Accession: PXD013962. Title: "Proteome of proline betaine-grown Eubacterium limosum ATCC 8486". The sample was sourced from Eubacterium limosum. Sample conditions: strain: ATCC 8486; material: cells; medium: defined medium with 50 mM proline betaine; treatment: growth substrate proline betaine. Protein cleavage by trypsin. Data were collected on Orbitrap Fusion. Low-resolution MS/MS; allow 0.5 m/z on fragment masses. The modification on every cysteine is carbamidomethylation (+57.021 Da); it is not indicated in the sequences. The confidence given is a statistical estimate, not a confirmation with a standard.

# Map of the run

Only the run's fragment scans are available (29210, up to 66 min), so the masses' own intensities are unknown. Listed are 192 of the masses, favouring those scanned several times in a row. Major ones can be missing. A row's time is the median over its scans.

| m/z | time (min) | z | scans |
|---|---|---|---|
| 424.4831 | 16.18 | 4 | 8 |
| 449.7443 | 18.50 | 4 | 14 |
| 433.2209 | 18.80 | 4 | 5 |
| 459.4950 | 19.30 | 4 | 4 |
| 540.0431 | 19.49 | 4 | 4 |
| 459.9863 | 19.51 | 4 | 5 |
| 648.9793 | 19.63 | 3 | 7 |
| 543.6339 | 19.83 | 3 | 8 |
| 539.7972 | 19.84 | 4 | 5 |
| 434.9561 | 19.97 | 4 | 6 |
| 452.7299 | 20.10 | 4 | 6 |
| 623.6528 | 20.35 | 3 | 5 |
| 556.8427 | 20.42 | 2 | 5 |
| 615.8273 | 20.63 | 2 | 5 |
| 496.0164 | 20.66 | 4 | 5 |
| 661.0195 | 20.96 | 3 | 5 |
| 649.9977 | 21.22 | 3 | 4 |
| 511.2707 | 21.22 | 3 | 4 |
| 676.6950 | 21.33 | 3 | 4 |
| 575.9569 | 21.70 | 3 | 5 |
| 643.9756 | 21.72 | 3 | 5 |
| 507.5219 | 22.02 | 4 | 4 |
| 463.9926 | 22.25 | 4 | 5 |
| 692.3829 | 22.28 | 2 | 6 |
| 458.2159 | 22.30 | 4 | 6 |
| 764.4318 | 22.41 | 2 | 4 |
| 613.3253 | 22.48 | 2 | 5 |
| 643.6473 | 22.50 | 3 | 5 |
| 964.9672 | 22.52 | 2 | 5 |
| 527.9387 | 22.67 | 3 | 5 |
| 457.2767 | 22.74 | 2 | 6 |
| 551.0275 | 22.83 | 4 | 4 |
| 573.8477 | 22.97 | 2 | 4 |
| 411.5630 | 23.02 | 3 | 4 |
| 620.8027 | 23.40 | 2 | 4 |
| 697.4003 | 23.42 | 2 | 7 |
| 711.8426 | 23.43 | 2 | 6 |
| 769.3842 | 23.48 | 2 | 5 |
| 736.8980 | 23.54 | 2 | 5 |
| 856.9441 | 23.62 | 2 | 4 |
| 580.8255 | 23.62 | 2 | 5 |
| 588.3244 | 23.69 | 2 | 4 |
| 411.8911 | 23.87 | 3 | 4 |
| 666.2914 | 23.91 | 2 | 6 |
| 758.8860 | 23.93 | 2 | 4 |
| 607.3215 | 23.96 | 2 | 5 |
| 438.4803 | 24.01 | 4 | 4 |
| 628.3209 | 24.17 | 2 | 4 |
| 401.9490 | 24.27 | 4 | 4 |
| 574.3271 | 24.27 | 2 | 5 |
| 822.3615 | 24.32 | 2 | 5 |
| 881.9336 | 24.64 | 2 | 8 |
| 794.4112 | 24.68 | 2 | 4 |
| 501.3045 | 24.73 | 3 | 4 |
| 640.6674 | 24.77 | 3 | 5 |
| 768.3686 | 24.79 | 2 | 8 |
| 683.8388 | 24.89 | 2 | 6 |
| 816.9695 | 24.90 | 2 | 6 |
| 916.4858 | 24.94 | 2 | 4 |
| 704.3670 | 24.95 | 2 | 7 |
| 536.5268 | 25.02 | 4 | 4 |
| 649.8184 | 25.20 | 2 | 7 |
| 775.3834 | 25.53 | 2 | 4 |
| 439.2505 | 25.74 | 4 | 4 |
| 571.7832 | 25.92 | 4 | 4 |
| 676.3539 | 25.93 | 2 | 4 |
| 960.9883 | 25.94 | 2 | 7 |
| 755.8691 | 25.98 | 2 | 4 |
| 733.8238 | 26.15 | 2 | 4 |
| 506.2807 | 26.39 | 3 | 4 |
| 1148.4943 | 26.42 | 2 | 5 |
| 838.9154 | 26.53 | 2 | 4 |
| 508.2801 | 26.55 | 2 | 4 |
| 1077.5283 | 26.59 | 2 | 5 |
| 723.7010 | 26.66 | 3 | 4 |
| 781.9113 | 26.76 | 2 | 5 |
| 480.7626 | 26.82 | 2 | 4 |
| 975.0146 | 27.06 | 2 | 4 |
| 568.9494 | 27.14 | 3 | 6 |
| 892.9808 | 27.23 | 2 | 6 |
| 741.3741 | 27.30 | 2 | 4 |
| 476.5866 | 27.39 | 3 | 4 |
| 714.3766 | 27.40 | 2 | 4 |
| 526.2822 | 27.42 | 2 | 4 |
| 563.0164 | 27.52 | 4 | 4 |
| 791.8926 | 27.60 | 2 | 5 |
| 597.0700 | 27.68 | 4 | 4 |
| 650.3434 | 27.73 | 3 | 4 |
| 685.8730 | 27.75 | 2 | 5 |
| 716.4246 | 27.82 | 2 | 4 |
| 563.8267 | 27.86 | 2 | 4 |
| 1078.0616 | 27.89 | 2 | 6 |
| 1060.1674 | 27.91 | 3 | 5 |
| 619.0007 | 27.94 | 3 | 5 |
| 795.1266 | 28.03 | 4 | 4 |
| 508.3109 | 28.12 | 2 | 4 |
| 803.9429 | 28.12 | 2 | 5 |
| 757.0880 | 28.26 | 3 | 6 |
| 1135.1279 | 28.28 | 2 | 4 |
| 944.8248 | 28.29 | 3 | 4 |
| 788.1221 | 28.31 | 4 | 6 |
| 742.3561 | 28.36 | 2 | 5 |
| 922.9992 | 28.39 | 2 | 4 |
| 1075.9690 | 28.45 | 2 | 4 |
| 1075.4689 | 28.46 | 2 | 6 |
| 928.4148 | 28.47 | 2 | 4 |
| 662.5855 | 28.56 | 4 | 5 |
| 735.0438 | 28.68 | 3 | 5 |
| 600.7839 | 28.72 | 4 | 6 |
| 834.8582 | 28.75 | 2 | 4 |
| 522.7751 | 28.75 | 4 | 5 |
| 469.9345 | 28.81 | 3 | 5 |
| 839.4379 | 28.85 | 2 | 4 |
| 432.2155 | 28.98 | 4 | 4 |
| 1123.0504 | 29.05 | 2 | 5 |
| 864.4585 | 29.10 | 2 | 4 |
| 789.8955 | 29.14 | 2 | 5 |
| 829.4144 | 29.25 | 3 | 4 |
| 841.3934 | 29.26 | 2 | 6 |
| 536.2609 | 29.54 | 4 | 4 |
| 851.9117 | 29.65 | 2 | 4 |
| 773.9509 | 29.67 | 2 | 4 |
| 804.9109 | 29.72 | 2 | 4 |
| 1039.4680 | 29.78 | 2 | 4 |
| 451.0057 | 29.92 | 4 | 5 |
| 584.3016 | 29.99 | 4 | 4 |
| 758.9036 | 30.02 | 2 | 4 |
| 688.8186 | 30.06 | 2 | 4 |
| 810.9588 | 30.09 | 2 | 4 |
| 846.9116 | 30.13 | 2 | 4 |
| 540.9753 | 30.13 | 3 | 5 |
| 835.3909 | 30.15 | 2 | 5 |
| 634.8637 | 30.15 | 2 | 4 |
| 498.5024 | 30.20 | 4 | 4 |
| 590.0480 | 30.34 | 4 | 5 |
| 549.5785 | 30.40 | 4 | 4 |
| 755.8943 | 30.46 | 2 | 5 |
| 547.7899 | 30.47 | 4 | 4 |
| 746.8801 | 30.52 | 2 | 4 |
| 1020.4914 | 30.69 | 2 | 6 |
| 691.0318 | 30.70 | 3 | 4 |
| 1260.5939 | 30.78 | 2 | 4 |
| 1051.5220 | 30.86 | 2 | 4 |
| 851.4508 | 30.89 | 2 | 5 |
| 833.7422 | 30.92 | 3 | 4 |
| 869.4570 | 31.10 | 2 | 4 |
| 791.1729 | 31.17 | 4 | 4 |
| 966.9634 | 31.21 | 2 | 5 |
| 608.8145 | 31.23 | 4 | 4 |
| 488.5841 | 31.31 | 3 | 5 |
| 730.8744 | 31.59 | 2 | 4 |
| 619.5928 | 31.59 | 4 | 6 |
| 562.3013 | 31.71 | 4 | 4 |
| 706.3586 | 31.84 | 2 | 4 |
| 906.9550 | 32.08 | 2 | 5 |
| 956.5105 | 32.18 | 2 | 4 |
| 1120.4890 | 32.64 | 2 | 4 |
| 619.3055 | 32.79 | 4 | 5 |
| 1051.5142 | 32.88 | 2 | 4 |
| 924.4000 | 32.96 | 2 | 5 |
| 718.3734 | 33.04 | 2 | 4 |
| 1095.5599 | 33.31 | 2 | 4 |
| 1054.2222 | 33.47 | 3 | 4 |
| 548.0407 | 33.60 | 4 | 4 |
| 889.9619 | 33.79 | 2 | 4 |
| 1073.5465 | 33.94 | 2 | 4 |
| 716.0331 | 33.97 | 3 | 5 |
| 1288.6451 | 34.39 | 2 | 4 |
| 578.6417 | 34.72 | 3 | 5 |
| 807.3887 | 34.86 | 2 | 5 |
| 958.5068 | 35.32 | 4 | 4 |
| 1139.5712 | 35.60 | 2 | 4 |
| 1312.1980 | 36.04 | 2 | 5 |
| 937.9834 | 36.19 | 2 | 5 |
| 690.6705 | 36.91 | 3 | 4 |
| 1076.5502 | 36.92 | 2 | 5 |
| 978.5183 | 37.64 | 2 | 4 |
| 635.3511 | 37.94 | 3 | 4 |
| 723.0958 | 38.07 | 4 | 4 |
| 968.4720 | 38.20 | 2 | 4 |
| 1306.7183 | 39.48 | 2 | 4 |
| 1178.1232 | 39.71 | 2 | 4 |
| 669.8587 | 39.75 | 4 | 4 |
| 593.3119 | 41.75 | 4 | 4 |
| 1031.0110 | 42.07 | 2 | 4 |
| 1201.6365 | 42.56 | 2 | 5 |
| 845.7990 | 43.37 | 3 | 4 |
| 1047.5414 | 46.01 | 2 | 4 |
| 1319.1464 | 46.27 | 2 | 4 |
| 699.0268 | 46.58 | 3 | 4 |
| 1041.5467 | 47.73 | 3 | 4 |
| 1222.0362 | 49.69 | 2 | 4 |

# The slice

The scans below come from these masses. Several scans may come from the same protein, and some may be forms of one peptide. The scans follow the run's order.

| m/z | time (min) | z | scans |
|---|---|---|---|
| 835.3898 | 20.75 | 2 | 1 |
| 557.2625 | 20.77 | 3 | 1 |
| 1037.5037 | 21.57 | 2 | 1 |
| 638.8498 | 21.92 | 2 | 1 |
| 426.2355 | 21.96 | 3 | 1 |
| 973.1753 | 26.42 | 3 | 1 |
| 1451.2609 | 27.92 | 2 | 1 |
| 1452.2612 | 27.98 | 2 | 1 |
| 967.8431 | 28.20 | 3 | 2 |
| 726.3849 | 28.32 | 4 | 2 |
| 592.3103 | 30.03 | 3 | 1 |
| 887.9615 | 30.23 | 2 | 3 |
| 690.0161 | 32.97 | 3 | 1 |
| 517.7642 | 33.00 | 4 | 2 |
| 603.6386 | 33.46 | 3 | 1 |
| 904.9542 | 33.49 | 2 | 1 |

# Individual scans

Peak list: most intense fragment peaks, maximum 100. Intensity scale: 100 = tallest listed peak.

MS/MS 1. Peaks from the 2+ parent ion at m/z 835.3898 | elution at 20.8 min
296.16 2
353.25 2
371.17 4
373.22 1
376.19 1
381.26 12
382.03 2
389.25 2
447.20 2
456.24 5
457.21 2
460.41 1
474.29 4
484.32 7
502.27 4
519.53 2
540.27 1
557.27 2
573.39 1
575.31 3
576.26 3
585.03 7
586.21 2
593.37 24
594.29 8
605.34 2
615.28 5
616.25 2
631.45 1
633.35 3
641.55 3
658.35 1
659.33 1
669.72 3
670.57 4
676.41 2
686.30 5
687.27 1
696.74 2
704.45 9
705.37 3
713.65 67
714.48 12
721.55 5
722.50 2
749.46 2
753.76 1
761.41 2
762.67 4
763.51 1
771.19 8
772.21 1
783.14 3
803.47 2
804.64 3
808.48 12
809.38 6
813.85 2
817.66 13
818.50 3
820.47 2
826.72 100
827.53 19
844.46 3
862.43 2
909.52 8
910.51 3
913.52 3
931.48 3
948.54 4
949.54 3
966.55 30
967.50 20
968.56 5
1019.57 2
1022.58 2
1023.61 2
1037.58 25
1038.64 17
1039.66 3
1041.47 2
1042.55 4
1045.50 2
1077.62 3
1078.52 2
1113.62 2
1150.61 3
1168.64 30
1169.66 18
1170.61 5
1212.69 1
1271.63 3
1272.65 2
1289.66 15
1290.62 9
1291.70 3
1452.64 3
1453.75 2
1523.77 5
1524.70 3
Assignments: 381.26 y3 +YAK | 593.37 y5 +PD | 721.55 y6 +K | 808.48 y7 +S | 909.52 y8 +T | 966.55 y9 +G | 1037.58 y10 +A | 1168.64 y11 +M | 585.03 y11++ | 641.55 y12++ +I | 713.65 y14++ +SG | 771.19 y15++ +D | 502.27 b5 | 633.35 b6 +M | 761.41 b8 +AG | 862.43 b9 +T | 1077.62 b11 +SK | 1289.66 b13 +PD | 1452.64 b14 +Y | 575.31 y5-H2O | 948.54 y9-H2O | 1150.61 y11-H2O | 371.17 b4-H2O | 484.32 b5-H2O | 615.28 b6-H2O | 686.30 b7-H2O | 844.46 b9-H2O | 931.48 b10-H2O | 1271.63 b13-H2O | 474.29 a5 | 676.41 a7 | 704.45 b7 or y6-NH3 | 826.72 precursor-H2O++ | 594.29 y5 isotope | 687.27 b7-H2O isotope | 722.50 y6 isotope | 809.38 y7 isotope | 910.51 y8 isotope | 967.50 y9 isotope | 1038.64 y10 isotope | 1078.52 b11 isotope | 1169.66 y11 isotope | 1290.62 b13 isotope | 1453.75 b14 isotope
Putative peptide: EDSGIMAGTSKPDYAK
Probability correct: 99%
Protein: Putative K(+)-stimulated pyrophosphate-energized sodium pump (hppA, A0AAC9W1P5)

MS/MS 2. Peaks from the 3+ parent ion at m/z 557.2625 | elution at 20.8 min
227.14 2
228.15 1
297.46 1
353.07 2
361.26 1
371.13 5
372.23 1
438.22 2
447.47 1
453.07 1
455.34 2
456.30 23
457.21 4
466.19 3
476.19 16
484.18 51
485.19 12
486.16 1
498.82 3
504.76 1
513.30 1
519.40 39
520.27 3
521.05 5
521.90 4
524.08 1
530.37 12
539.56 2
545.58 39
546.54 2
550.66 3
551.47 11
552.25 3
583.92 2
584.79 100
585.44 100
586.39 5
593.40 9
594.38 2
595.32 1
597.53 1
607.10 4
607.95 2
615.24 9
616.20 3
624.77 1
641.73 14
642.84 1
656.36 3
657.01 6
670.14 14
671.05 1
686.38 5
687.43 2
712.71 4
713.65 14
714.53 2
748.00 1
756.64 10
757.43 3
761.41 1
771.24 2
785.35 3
Same neutral mass as scan 1, at another charge and at about the same time. Shared peaks include scan 1's y5, y11++, y12++ and y14++.
Assignments: 593.40 y5 | 455.34 y8++ +TSK | 519.40 y10++ +AG | 584.79 y11++ +M | 641.73 y12++ +I | 670.14 y13++ +G | 713.65 y14++ +S | 476.19 y14+++ | 371.13 b4-H2O | 615.24 b6-H2O | 686.38 b7-H2O | 530.37 b11-H2O++ | 484.18 y9++ or b5-H2O | 551.47 precursor-H2O+++ | 372.23 b4-H2O isotope | 594.38 y5 isotope | 616.20 b6-H2O isotope | 687.43 b7-H2O isotope
Putative peptide: EDSGIMAGTSKPDYAK
Probability correct: 99%
Protein: Putative K(+)-stimulated pyrophosphate-energized sodium pump (hppA, A0AAC9W1P5)

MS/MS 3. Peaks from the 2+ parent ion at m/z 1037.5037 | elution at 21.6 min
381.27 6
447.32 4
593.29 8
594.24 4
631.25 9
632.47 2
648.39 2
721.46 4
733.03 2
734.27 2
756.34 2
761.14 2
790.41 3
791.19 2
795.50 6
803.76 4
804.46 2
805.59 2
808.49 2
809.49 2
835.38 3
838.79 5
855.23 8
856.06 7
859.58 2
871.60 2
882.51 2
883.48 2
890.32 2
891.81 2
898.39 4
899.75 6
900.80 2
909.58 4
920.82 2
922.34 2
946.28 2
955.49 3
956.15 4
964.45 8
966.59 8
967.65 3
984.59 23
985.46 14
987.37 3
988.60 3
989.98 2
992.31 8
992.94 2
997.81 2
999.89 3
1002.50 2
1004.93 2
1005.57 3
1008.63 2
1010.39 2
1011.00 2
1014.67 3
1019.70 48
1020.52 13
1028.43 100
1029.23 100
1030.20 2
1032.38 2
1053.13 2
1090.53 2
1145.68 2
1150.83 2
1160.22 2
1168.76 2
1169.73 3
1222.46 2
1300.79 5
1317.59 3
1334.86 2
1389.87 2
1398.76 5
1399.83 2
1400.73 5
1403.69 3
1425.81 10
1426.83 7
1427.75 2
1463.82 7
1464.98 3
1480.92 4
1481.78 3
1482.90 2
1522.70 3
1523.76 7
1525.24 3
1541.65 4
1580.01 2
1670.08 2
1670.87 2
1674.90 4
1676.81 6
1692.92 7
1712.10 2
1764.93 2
Assignments: 381.27 y3 +YAK | 593.29 y5 +PD | 721.46 y6 +K | 808.49 y7 +S | 909.58 y8 +T | 966.59 y9 +G | 1168.76 y11 +MA | 1425.81 y14 +SGI | 648.39 b5 | 1480.92 b14 | 1692.92 b16 +PD | 790.41 y7-H2O | 1523.76 y15-NH3 | 631.25 b5-NH3 | 1463.82 b14-NH3 | 1674.90 b16-H2O | 1028.43 precursor-H2O++ | 594.24 y5 isotope | 967.65 y9 isotope | 1426.83 y14 isotope | 1464.98 b14-NH3 isotope | 1481.78 b14 isotope
Putative peptide: QFKEDSGIMAGTSKPDYAK selected as M+1
Probability correct: 99%
Protein: Putative K(+)-stimulated pyrophosphate-energized sodium pump (hppA, A0AAC9W1P5)

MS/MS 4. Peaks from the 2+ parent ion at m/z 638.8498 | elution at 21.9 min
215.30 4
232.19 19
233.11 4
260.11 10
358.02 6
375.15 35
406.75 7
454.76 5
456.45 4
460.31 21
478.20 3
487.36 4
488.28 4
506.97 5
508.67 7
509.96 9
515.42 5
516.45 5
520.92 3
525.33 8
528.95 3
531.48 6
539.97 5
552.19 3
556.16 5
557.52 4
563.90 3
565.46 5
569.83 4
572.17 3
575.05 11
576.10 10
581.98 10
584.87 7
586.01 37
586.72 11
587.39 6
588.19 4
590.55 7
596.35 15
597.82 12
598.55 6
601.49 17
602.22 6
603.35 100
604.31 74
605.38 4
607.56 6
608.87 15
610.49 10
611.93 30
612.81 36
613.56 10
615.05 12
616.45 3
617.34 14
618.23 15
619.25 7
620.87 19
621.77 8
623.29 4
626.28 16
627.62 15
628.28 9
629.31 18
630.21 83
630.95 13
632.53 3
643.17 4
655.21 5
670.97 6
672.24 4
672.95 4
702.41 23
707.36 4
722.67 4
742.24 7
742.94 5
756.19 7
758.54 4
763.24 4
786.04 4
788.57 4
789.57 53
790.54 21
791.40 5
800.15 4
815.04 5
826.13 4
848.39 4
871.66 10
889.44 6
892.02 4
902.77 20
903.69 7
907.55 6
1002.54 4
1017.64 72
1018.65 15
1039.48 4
Assignments: 601.49 y6 | 702.41 y7 +T | 789.57 y8 +S | 1017.64 y10 +DI | 260.11 b2 +CV | 375.15 b3 +D | 488.28 b4 +I | 889.44 b9 | 1002.54 b10 +L | 232.19 a2 | 460.31 a4 | 630.21 precursor-H2O++ | 790.54 y8 isotope | 1018.65 y10 isotope
Putative peptide: CVDISTAAALKK
Probability correct: 99%
Protein: Putative K(+)-stimulated pyrophosphate-energized sodium pump (hppA, A0AAC9W1P5)

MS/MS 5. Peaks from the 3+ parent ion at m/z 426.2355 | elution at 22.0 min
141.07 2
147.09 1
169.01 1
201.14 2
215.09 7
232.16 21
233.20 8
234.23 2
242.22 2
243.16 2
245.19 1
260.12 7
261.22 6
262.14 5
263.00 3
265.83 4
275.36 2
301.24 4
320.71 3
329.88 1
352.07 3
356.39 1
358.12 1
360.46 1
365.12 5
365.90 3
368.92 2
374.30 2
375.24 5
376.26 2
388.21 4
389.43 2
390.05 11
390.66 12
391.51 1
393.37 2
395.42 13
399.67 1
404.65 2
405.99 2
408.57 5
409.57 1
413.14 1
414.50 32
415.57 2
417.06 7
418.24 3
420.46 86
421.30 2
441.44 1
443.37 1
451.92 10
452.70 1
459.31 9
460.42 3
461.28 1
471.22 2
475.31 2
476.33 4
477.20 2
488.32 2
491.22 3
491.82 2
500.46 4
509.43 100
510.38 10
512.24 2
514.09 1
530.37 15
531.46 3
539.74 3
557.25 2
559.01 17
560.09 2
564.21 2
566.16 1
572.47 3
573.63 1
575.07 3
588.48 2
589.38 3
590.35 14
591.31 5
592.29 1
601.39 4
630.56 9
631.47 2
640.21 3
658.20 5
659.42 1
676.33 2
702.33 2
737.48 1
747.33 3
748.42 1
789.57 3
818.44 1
The same neutral mass as scan 4, in a different charge state and at about the same time. Recurring here: scan 4's b2, b3, b4, y6 and y8.
Assignments: 388.21 y3 +LKK | 459.31 y4 +A | 530.37 y5 +A | 601.39 y6 +A | 301.24 y6++ | 789.57 y8 +ST | 395.42 y8++ | 451.92 y9++ +I | 509.43 y10++ +D | 559.01 y11++ +V | 260.12 b2 +CV | 375.24 b3 +D | 488.32 b4 +I | 676.33 b6 +ST | 747.33 b7 +A | 232.16 a2 | 420.46 precursor-H2O+++ | 460.42 y4 isotope | 531.46 y5 isotope | 748.42 b7 isotope
Putative peptide: CVDISTAAALKK
Probability correct: 99%
Protein: Putative K(+)-stimulated pyrophosphate-energized sodium pump (hppA, A0AAC9W1P5)

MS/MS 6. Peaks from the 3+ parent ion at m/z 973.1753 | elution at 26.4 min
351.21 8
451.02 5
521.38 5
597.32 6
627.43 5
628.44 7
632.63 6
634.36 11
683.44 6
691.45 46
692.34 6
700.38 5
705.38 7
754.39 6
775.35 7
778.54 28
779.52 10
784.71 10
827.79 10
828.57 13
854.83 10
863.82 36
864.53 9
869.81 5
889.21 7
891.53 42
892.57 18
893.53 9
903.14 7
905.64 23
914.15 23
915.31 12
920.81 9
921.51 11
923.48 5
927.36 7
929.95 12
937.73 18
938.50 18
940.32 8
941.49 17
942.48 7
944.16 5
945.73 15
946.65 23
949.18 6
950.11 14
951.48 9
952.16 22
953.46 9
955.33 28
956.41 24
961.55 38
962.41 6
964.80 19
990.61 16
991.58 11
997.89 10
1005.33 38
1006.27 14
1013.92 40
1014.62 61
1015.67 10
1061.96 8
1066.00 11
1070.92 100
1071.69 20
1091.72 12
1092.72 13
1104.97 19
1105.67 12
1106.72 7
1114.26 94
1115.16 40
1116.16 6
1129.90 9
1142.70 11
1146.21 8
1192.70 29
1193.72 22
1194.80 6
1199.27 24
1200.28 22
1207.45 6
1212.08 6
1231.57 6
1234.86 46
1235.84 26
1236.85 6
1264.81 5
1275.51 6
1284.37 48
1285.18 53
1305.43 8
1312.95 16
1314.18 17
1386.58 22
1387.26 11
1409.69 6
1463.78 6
Assignments: 351.21 y3 +GM[Oxidation]K | 521.38 y5 +AV | 634.36 y6 +L | 691.45 y7 +G | 778.54 y8 +S | 891.53 y9 +I | 990.61 y10 +V | 1091.72 y11 +T | 1192.70 y12 +T | 1409.69 b12 | 705.38 b12++ | 784.71 b14++ +TG | 863.82 b16++ +SA | 914.15 b17++ +T | 964.80 b18++ +T | 1013.92 b19++ +V | 1070.92 b20++ +I | 1114.26 b21++ +S | 1199.27 b23++ +GL | 1234.86 b24++ +A | 1284.37 b25++ +V | 1312.95 b26++ +G | 1386.58 b27++ +M[Oxidation] | 1005.33 b19-H2O++ | 1142.70 b22++ or y23-H2O++ | 692.34 y7 isotope | 779.52 y8 isotope | 892.57 y9 isotope | 991.58 y10 isotope
Putative peptide: YKPVQHIAQQSETGSATTVISGLAVGM[Oxidation]K
Probability correct: 99%
Protein: Putative K(+)-stimulated pyrophosphate-energized sodium pump (hppA, A0AAC9W1P5)

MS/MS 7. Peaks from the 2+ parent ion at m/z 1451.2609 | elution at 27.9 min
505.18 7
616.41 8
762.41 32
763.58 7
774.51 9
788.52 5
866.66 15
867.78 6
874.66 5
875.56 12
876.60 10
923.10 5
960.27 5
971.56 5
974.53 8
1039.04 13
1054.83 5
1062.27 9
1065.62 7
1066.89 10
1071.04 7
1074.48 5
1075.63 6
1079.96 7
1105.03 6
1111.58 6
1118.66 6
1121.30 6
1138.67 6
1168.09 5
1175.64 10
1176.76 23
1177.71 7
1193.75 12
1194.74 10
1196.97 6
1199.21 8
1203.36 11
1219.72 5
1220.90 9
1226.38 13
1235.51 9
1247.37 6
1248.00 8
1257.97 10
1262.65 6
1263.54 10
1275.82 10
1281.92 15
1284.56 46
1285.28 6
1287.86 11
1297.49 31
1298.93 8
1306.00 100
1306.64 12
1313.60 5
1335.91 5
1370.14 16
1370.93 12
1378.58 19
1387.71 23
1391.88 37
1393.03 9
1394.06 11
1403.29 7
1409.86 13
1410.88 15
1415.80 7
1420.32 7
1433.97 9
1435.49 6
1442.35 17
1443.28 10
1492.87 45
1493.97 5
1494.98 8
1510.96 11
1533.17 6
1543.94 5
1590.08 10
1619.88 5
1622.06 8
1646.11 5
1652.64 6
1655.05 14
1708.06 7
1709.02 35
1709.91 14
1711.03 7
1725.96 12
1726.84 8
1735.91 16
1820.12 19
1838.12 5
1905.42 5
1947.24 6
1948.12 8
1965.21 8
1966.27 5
Compared with scan 6, this peptide measures about 16.00 Da lighter. Shared peaks include scan 6's b12 and b25++. Moved by the same mass: scan 6's y8 to 762.41, y9 to 875.56, y11 to 1075.63.
Assignments: 762.41 y8 | 875.56 y9 +I | 1075.63 y11 +TV | 1391.88 y15 | 1492.87 y16 +T | 1622.06 y17 +E | 1709.02 y18 +S | 1965.21 y20 +QQ | 1306.00 y26++ | 616.41 b5 | 866.66 b7 +HI | 1065.62 b9 +AQ | 1193.75 b10 +Q | 1409.86 b12 +SE | 1510.96 b13 +T | 1655.05 b15 +GS | 1725.96 b16 +A | 1284.56 b25++ | 1948.12 y20-NH3 | 1175.64 b10-H2O | 1262.65 b11-H2O | 1708.06 b16-H2O | 1176.76 y12 or b10-NH3 | 1442.35 precursor-H2O++ | 763.58 y8 isotope | 867.78 b7 isotope | 1194.74 b10 isotope | 1393.03 y15 isotope | 1709.91 y18 isotope | 1726.84 b16 isotope | 1966.27 y20 isotope
Putative peptide: YKPVQHIAQQSETGSATTVISGLAVGMK
Probability correct: 99%
Protein: Putative K(+)-stimulated pyrophosphate-energized sodium pump (hppA, A0AAC9W1P5)

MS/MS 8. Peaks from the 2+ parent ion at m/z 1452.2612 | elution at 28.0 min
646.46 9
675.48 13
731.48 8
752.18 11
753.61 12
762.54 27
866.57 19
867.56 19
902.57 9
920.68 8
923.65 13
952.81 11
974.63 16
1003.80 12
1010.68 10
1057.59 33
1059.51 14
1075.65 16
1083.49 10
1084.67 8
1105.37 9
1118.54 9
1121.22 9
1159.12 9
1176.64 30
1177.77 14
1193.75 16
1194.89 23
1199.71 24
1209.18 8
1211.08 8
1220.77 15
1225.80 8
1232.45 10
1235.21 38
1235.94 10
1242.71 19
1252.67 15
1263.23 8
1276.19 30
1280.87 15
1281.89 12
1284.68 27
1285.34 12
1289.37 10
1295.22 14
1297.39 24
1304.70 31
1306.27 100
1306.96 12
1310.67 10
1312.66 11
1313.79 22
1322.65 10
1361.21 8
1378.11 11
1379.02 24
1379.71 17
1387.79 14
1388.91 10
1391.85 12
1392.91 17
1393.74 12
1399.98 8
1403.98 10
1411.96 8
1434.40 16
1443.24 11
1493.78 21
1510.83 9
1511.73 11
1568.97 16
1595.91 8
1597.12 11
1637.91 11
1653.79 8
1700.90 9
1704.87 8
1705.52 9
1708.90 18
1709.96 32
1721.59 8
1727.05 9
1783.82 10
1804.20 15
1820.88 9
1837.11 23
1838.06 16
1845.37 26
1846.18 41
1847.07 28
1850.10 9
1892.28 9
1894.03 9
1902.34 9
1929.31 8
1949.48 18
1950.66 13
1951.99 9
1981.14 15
Assignments: 675.48 y7 | 762.54 y8 +S | 974.63 y10 +VI | 1075.65 y11 +T | 1176.64 y12 +T | 1391.85 y15 +GSA | 1306.27 y26++ | 753.61 b6 | 866.57 b7 +I | 1511.73 b13 | 1568.97 b14 +G | 1727.05 b16 +SA | 1235.21 b24++ | 1057.59 y11-H2O | 920.68 b8-NH3 | 1392.91 b12-H2O | 1493.78 b13-H2O | 1637.91 b15-H2O | 1709.96 b16-NH3 | 1708.90 y18 or b16-H2O
Putative peptide: YKPVQHIAQQ[Deamidated]SETGSATTVISGLAVGMK selected as M+1
Probability correct: 70%
Other contenders: YKPVQHIAQ[Deamidated]QSETGSATTVISGLAVGMK selected as M+1, probability 15%; YKPVQ[Deamidated]HIAQQSETGSATTVISGLAVGMK selected as M+1, probability 5%
Protein: Putative K(+)-stimulated pyrophosphate-energized sodium pump (hppA, A0AAC9W1P5)

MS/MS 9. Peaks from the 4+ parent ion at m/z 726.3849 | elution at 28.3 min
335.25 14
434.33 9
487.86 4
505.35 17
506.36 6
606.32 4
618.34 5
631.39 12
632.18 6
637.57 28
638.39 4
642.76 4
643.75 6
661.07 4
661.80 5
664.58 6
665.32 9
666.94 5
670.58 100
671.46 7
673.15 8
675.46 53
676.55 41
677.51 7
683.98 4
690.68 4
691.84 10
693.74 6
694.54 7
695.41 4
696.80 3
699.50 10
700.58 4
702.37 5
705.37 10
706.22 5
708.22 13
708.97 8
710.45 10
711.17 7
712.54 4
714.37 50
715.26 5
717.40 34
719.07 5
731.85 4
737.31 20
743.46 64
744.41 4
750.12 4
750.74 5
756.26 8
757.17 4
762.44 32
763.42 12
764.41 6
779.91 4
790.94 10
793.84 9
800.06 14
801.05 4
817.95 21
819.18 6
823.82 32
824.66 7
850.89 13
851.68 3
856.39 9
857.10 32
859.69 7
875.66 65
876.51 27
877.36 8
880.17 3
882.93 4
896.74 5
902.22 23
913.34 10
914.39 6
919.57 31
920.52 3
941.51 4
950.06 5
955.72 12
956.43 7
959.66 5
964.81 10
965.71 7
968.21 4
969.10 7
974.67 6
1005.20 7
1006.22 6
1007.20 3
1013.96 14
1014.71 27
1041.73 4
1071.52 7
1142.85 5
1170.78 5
Assignments: 335.25 y3 +GMK | 434.33 y4 +V | 505.35 y5 +A | 618.34 y6 +L | 675.46 y7 +G | 762.44 y8 +S | 875.66 y9 +I | 974.67 y10 +V | 705.37 b12++ | 964.81 b18++ | 1013.96 b19++ +V | 714.37 b20+++ +I | 743.46 b21+++ +S | 823.82 b24+++ +GLA | 955.72 b18-H2O++ | 506.36 y5 isotope | 763.42 y8 isotope | 876.51 y9 isotope
Putative peptide: YKPVQHIAQQSETGSATTVISGLAVGMK selected as M+1
Probability correct: 98%
Protein: Putative K(+)-stimulated pyrophosphate-energized sodium pump (hppA, A0AAC9W1P5)

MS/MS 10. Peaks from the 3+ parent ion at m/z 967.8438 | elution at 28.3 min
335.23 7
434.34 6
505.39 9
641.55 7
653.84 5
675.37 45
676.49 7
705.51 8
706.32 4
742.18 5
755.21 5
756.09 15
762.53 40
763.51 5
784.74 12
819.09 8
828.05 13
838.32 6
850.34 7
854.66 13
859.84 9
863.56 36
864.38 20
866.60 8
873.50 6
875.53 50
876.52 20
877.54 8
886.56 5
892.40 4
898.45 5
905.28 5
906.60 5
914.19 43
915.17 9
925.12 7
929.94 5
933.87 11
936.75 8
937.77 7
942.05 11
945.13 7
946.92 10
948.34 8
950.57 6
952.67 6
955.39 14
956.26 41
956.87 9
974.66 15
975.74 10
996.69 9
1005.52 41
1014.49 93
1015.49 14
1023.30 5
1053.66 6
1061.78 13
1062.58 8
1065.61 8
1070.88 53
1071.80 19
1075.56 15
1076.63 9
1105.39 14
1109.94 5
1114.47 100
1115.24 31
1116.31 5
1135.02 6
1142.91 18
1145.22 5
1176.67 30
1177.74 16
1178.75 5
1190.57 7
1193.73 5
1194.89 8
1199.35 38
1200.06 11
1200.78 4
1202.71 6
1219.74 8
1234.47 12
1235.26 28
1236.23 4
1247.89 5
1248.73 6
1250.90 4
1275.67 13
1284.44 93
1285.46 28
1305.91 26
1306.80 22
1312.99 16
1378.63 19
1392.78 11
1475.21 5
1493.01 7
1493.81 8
Same neutral mass as scan 7, in a different charge state and at about the same time. The peaks in common include scan 7's b7, b9, b10, b25++, y8, y9, y11 and y26++.
Assignments: 335.23 y3 +GMK | 434.34 y4 +V | 505.39 y5 +A | 675.37 y7 +GL | 762.53 y8 +S | 875.53 y9 +I | 974.66 y10 +V | 1075.56 y11 +T | 1176.67 y12 +T | 1247.89 y13 +A | 1305.91 y26++ | 866.60 b7 | 1065.61 b9 +AQ | 1193.73 b10 +Q | 705.51 b12++ +SE | 756.09 b13++ +T | 784.74 b14++ +G | 828.05 b15++ +S | 863.56 b16++ +A | 914.19 b17++ +T | 1014.49 b19++ +TV | 1070.88 b20++ +I | 1114.47 b21++ +S | 1142.91 b22++ +G | 1199.35 b23++ +L | 1234.47 b24++ +A | 1284.44 b25++ +V | 1312.99 b26++ +G | 1378.63 b27++ +M | 1392.78 b12-NH3 | 1493.81 b13-NH3 | 1061.78 b20-H2O++ | 854.66 b16-H2O++ or y18++ | 676.49 y7 isotope | 763.51 y8 isotope | 876.52 y9 isotope | 975.74 y10 isotope | 1076.63 y11 isotope | 1177.74 y12 isotope
Putative peptide: YKPVQHIAQQSETGSATTVISGLAVGMK
Probability correct: 99%
Protein: Putative K(+)-stimulated pyrophosphate-energized sodium pump (hppA, A0AAC9W1P5)

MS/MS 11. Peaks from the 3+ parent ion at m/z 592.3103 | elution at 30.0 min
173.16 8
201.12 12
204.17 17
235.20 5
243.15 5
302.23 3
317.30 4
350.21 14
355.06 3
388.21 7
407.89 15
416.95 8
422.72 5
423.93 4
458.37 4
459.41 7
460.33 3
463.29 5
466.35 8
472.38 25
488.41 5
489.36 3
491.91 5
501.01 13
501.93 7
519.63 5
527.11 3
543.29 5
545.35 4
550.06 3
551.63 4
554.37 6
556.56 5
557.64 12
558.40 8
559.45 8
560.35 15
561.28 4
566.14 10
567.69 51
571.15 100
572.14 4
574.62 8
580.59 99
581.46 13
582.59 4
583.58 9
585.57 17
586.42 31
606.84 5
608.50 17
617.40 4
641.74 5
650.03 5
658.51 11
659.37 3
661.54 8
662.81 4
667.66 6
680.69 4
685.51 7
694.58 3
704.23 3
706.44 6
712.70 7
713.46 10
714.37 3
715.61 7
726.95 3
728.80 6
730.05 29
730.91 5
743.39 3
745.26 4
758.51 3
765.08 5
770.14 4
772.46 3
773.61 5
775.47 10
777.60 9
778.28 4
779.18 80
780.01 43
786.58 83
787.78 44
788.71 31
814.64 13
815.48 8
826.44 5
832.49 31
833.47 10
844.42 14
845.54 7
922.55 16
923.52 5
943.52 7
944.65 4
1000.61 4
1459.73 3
Assignments: 204.17 y2 +GK | 317.30 y3 +I | 459.41 y5 +AA | 560.35 y6 +T | 661.54 y7 +T | 775.47 y8 +N | 832.49 y9 +G | 416.95 y9++ | 466.35 y10++ +V | 559.45 y12++ +DA | 201.12 b2 +SI | 302.23 b3 +T | 545.35 b5 +DQ | 943.52 b9 | 472.38 b9++ | 1000.61 b10 +G | 501.01 b10++ | 557.64 b11++ +N | 608.50 b12++ +T | 730.05 b15++ +TAA | 786.58 b16++ +I | 543.29 y6-NH3 | 407.89 y9-H2O++ | 826.44 b8-H2O | 777.60 b16-H2O++ | 173.16 a2 | 844.42 b8 or y17++ | 586.42 precursor-H2O+++ | 460.33 y5 isotope | 561.28 y6 isotope | 833.47 y9 isotope | 944.65 b9 isotope
Putative peptide: SITDQLDAVGNTTAAIGK
Probability correct: 99%
Protein: Putative K(+)-stimulated pyrophosphate-energized sodium pump (hppA, A0AAC9W1P5)

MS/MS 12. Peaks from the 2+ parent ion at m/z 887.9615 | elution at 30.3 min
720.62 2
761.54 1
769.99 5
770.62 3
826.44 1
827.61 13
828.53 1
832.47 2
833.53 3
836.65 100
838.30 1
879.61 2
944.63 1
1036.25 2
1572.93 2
Assignments: 832.47 y9 | 826.44 b8-H2O | 827.61 b8-NH3 | 828.53 b8-NH3 isotope
Putative peptide: SITDQLDAVGNTTAAIGK
Probability correct: 60%
Other contenders: anything else, probability 40%
Protein: Putative K(+)-stimulated pyrophosphate-energized sodium pump (hppA, A0AAC9W1P5), if the peptide is right

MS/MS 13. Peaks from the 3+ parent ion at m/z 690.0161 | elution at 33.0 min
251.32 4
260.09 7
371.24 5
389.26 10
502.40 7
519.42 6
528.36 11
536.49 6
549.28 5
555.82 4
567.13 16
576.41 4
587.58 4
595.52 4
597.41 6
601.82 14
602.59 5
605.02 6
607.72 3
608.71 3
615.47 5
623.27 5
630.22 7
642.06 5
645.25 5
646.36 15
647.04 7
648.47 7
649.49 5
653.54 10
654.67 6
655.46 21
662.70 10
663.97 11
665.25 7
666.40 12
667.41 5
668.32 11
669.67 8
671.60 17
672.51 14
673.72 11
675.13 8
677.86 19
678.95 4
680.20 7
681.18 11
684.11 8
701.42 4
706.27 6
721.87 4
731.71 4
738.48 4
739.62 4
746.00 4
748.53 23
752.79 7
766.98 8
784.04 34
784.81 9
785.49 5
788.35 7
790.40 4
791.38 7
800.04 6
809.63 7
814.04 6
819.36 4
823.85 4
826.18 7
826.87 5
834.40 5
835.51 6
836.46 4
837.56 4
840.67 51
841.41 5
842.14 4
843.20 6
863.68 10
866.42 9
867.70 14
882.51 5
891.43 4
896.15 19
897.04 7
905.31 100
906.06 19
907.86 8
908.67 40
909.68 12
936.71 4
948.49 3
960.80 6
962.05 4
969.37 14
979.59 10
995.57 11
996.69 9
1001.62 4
Assignments: 738.48 y6 | 866.42 y8 +GA | 995.57 y9 +E | 567.13 y10++ +H | 748.53 y13++ +SYI | 784.04 y14++ +A | 905.31 y16++ +EI | 969.37 y17++ +K | 260.09 b2 +MK | 502.40 b4 +EI | 601.82 b10++ | 766.98 b14++ | 528.36 b9-H2O++ | 389.26 y3 or b3 | 840.67 y15++ or b15++ | 996.69 y9 isotope
Putative peptide: MKEIASYIHEGAMAFLTR
Probability correct: 99%
Protein: Putative K(+)-stimulated pyrophosphate-energized sodium pump (hppA, A0AAC9W1P5)

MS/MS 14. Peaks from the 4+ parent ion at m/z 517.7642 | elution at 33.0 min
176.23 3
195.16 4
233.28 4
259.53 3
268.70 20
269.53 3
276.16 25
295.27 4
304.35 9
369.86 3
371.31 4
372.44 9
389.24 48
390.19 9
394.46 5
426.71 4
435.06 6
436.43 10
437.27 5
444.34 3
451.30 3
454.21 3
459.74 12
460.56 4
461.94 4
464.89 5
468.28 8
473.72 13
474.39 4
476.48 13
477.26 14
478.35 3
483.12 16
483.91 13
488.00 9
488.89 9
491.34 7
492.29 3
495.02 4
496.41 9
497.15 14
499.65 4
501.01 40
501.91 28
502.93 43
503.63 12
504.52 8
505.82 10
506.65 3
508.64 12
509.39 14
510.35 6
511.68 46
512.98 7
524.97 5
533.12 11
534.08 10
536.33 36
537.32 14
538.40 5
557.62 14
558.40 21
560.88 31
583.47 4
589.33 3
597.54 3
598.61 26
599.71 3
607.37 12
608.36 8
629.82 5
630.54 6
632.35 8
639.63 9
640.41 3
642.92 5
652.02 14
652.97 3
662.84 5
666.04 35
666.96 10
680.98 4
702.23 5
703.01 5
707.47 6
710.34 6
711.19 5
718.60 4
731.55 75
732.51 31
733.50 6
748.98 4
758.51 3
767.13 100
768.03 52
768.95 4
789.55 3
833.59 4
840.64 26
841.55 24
Assignments: 276.16 y2 +TR | 389.24 y3 +L | 536.33 y4 +F | 268.70 y4++ | 607.37 y5 +A | 304.35 y5++ | 666.04 b12++ | 731.55 b13++ +M | 767.13 b14++ +A | 511.68 b14+++ | 589.33 y5-H2O | 560.88 y15+++ or b15+++ | 840.64 y15++ or b15++ | 390.19 y3 isotope
Putative peptide: MKEIASYIHEGAMAFLTR
Probability correct: 99%
Protein: Putative K(+)-stimulated pyrophosphate-energized sodium pump (hppA, A0AAC9W1P5)

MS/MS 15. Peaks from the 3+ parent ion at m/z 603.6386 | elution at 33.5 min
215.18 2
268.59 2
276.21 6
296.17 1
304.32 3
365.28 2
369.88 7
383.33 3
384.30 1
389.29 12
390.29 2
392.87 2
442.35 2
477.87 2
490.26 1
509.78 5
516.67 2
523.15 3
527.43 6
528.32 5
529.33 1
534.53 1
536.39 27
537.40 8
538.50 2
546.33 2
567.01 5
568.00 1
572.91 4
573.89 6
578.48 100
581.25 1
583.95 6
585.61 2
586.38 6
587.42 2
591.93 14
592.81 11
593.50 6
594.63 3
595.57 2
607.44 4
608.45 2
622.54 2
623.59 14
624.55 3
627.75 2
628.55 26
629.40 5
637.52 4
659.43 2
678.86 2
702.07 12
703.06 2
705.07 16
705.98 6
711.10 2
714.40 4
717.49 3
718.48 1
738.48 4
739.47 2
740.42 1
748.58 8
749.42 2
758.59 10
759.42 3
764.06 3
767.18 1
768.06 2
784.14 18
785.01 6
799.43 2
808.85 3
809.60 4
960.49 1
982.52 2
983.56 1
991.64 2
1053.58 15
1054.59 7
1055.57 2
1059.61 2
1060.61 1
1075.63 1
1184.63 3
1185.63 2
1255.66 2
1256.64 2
Compared with scan 13, this peptide measures about 259.13 Da lighter. The peaks in common include that scan's y6, y10++, y13++ and y14++. Shifted by that mass, divided by the ion's charge: that scan's b14++ to 637.52 (b12++ here), y8 to 607.44 (y5 here).
Assignments: 276.21 y2 +TR | 389.29 y3 +L | 607.44 y5 +AF | 738.48 y6 +M | 567.01 y10++ | 623.59 y11++ +I | 705.07 y12++ +Y | 748.58 y13++ +S | 784.14 y14++ +A | 637.52 b12++ | 982.52 b9-H2O | 1053.58 b10-H2O | 628.55 b12-H2O++ | 702.07 b13-H2O++ | 758.59 b14-H2O++ | 536.39 y4 or b10++ | 390.29 y3 isotope | 739.47 y6 isotope | 983.56 b9-H2O isotope | 1054.59 b10-H2O isotope
Putative peptide: EIASYIHEGAMAFLTR
Probability correct: 99%
Protein: Putative K(+)-stimulated pyrophosphate-energized sodium pump (hppA, A0AAC9W1P5)

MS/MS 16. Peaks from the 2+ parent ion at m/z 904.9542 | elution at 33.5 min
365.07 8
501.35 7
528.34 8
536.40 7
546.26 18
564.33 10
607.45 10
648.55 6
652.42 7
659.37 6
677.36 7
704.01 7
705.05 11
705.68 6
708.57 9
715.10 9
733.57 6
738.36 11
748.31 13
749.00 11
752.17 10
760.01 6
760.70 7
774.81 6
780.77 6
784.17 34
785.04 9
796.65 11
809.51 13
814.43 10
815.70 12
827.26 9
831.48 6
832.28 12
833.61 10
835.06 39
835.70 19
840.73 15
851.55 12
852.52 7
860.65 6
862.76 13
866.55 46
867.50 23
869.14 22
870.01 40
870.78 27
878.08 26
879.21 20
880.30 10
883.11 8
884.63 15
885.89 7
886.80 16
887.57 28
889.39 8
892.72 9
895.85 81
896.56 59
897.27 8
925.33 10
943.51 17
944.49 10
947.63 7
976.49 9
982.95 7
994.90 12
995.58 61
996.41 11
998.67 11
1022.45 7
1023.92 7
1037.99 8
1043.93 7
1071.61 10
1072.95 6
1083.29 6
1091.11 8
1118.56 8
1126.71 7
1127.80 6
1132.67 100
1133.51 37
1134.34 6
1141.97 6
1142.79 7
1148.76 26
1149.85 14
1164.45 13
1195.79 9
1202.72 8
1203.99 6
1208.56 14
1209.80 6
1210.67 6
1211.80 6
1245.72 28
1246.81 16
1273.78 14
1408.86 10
The same neutral mass as scan 15, at another charge and at about the same time. The peaks in common include that scan's y5, y6, y12++ and y14++.
Assignments: 607.45 y5 | 738.36 y6 +M | 809.51 y7 +A | 866.55 y8 +G | 995.58 y9 +E | 1132.67 y10 +H | 1245.72 y11 +I | 1408.86 y12 +Y | 705.05 y12++ | 784.17 y14++ +AS | 840.73 y15++ +I | 564.33 b5 | 677.36 b6 +I | 814.43 b7 +H | 943.51 b8 +E | 1071.61 b10 +GA | 1202.72 b11 +M | 1273.78 b12 +A | 546.26 b5-H2O | 659.37 b6-H2O | 895.85 precursor-H2O++ | 867.50 y8 isotope | 944.49 b8 isotope | 996.41 y9 isotope | 1133.51 y10 isotope | 1246.81 y11 isotope
Putative peptide: EIASYIHEGAMAFLTR
Probability correct: 99%
Protein: Putative K(+)-stimulated pyrophosphate-energized sodium pump (hppA, A0AAC9W1P5)

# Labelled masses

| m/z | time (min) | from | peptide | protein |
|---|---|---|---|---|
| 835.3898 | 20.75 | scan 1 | EDSGIMAGTSKPDYAK | hppA |
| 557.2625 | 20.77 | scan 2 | EDSGIMAGTSKPDYAK | hppA |
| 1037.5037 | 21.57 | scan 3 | QFKEDSGIMAGTSKPDYAK selected as M+1 | hppA |
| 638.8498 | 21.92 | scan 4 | CVDISTAAALKK | hppA |
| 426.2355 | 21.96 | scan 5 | CVDISTAAALKK | hppA |
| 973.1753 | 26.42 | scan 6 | YKPVQHIAQQSETGSATTVISGLAVGM[Oxidation]K | hppA |
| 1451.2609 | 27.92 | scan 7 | YKPVQHIAQQSETGSATTVISGLAVGMK | hppA |
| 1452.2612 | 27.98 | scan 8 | YKPVQHIAQQ[Deamidated]SETGSATTVISGLAVGMK selected as M+1 (uncertain) | hppA |
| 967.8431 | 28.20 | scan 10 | YKPVQHIAQQSETGSATTVISGLAVGMK | hppA |
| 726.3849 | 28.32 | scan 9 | YKPVQHIAQQSETGSATTVISGLAVGMK selected as M+1 | hppA |
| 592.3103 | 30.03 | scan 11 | SITDQLDAVGNTTAAIGK | hppA |
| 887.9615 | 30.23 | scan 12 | SITDQLDAVGNTTAAIGK (uncertain) | hppA, if the peptide is right |
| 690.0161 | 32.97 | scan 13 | MKEIASYIHEGAMAFLTR | hppA |
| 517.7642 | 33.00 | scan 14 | MKEIASYIHEGAMAFLTR | hppA |
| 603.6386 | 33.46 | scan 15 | EIASYIHEGAMAFLTR | hppA |
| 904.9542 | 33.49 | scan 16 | EIASYIHEGAMAFLTR | hppA |

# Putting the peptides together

- Scans 1, 2, 3, 4, 5, 6, 7, 8, 9, 10, 11, 13, 14, 15 and 16: 7 peptides of Putative K(+)-stimulated pyrophosphate-energized sodium pump (hppA, A0AAC9W1P5). These scans cover residues 34-51, 334-361, 428-445 and 515-545 of its 656 residues. Scan 12 may belong here too.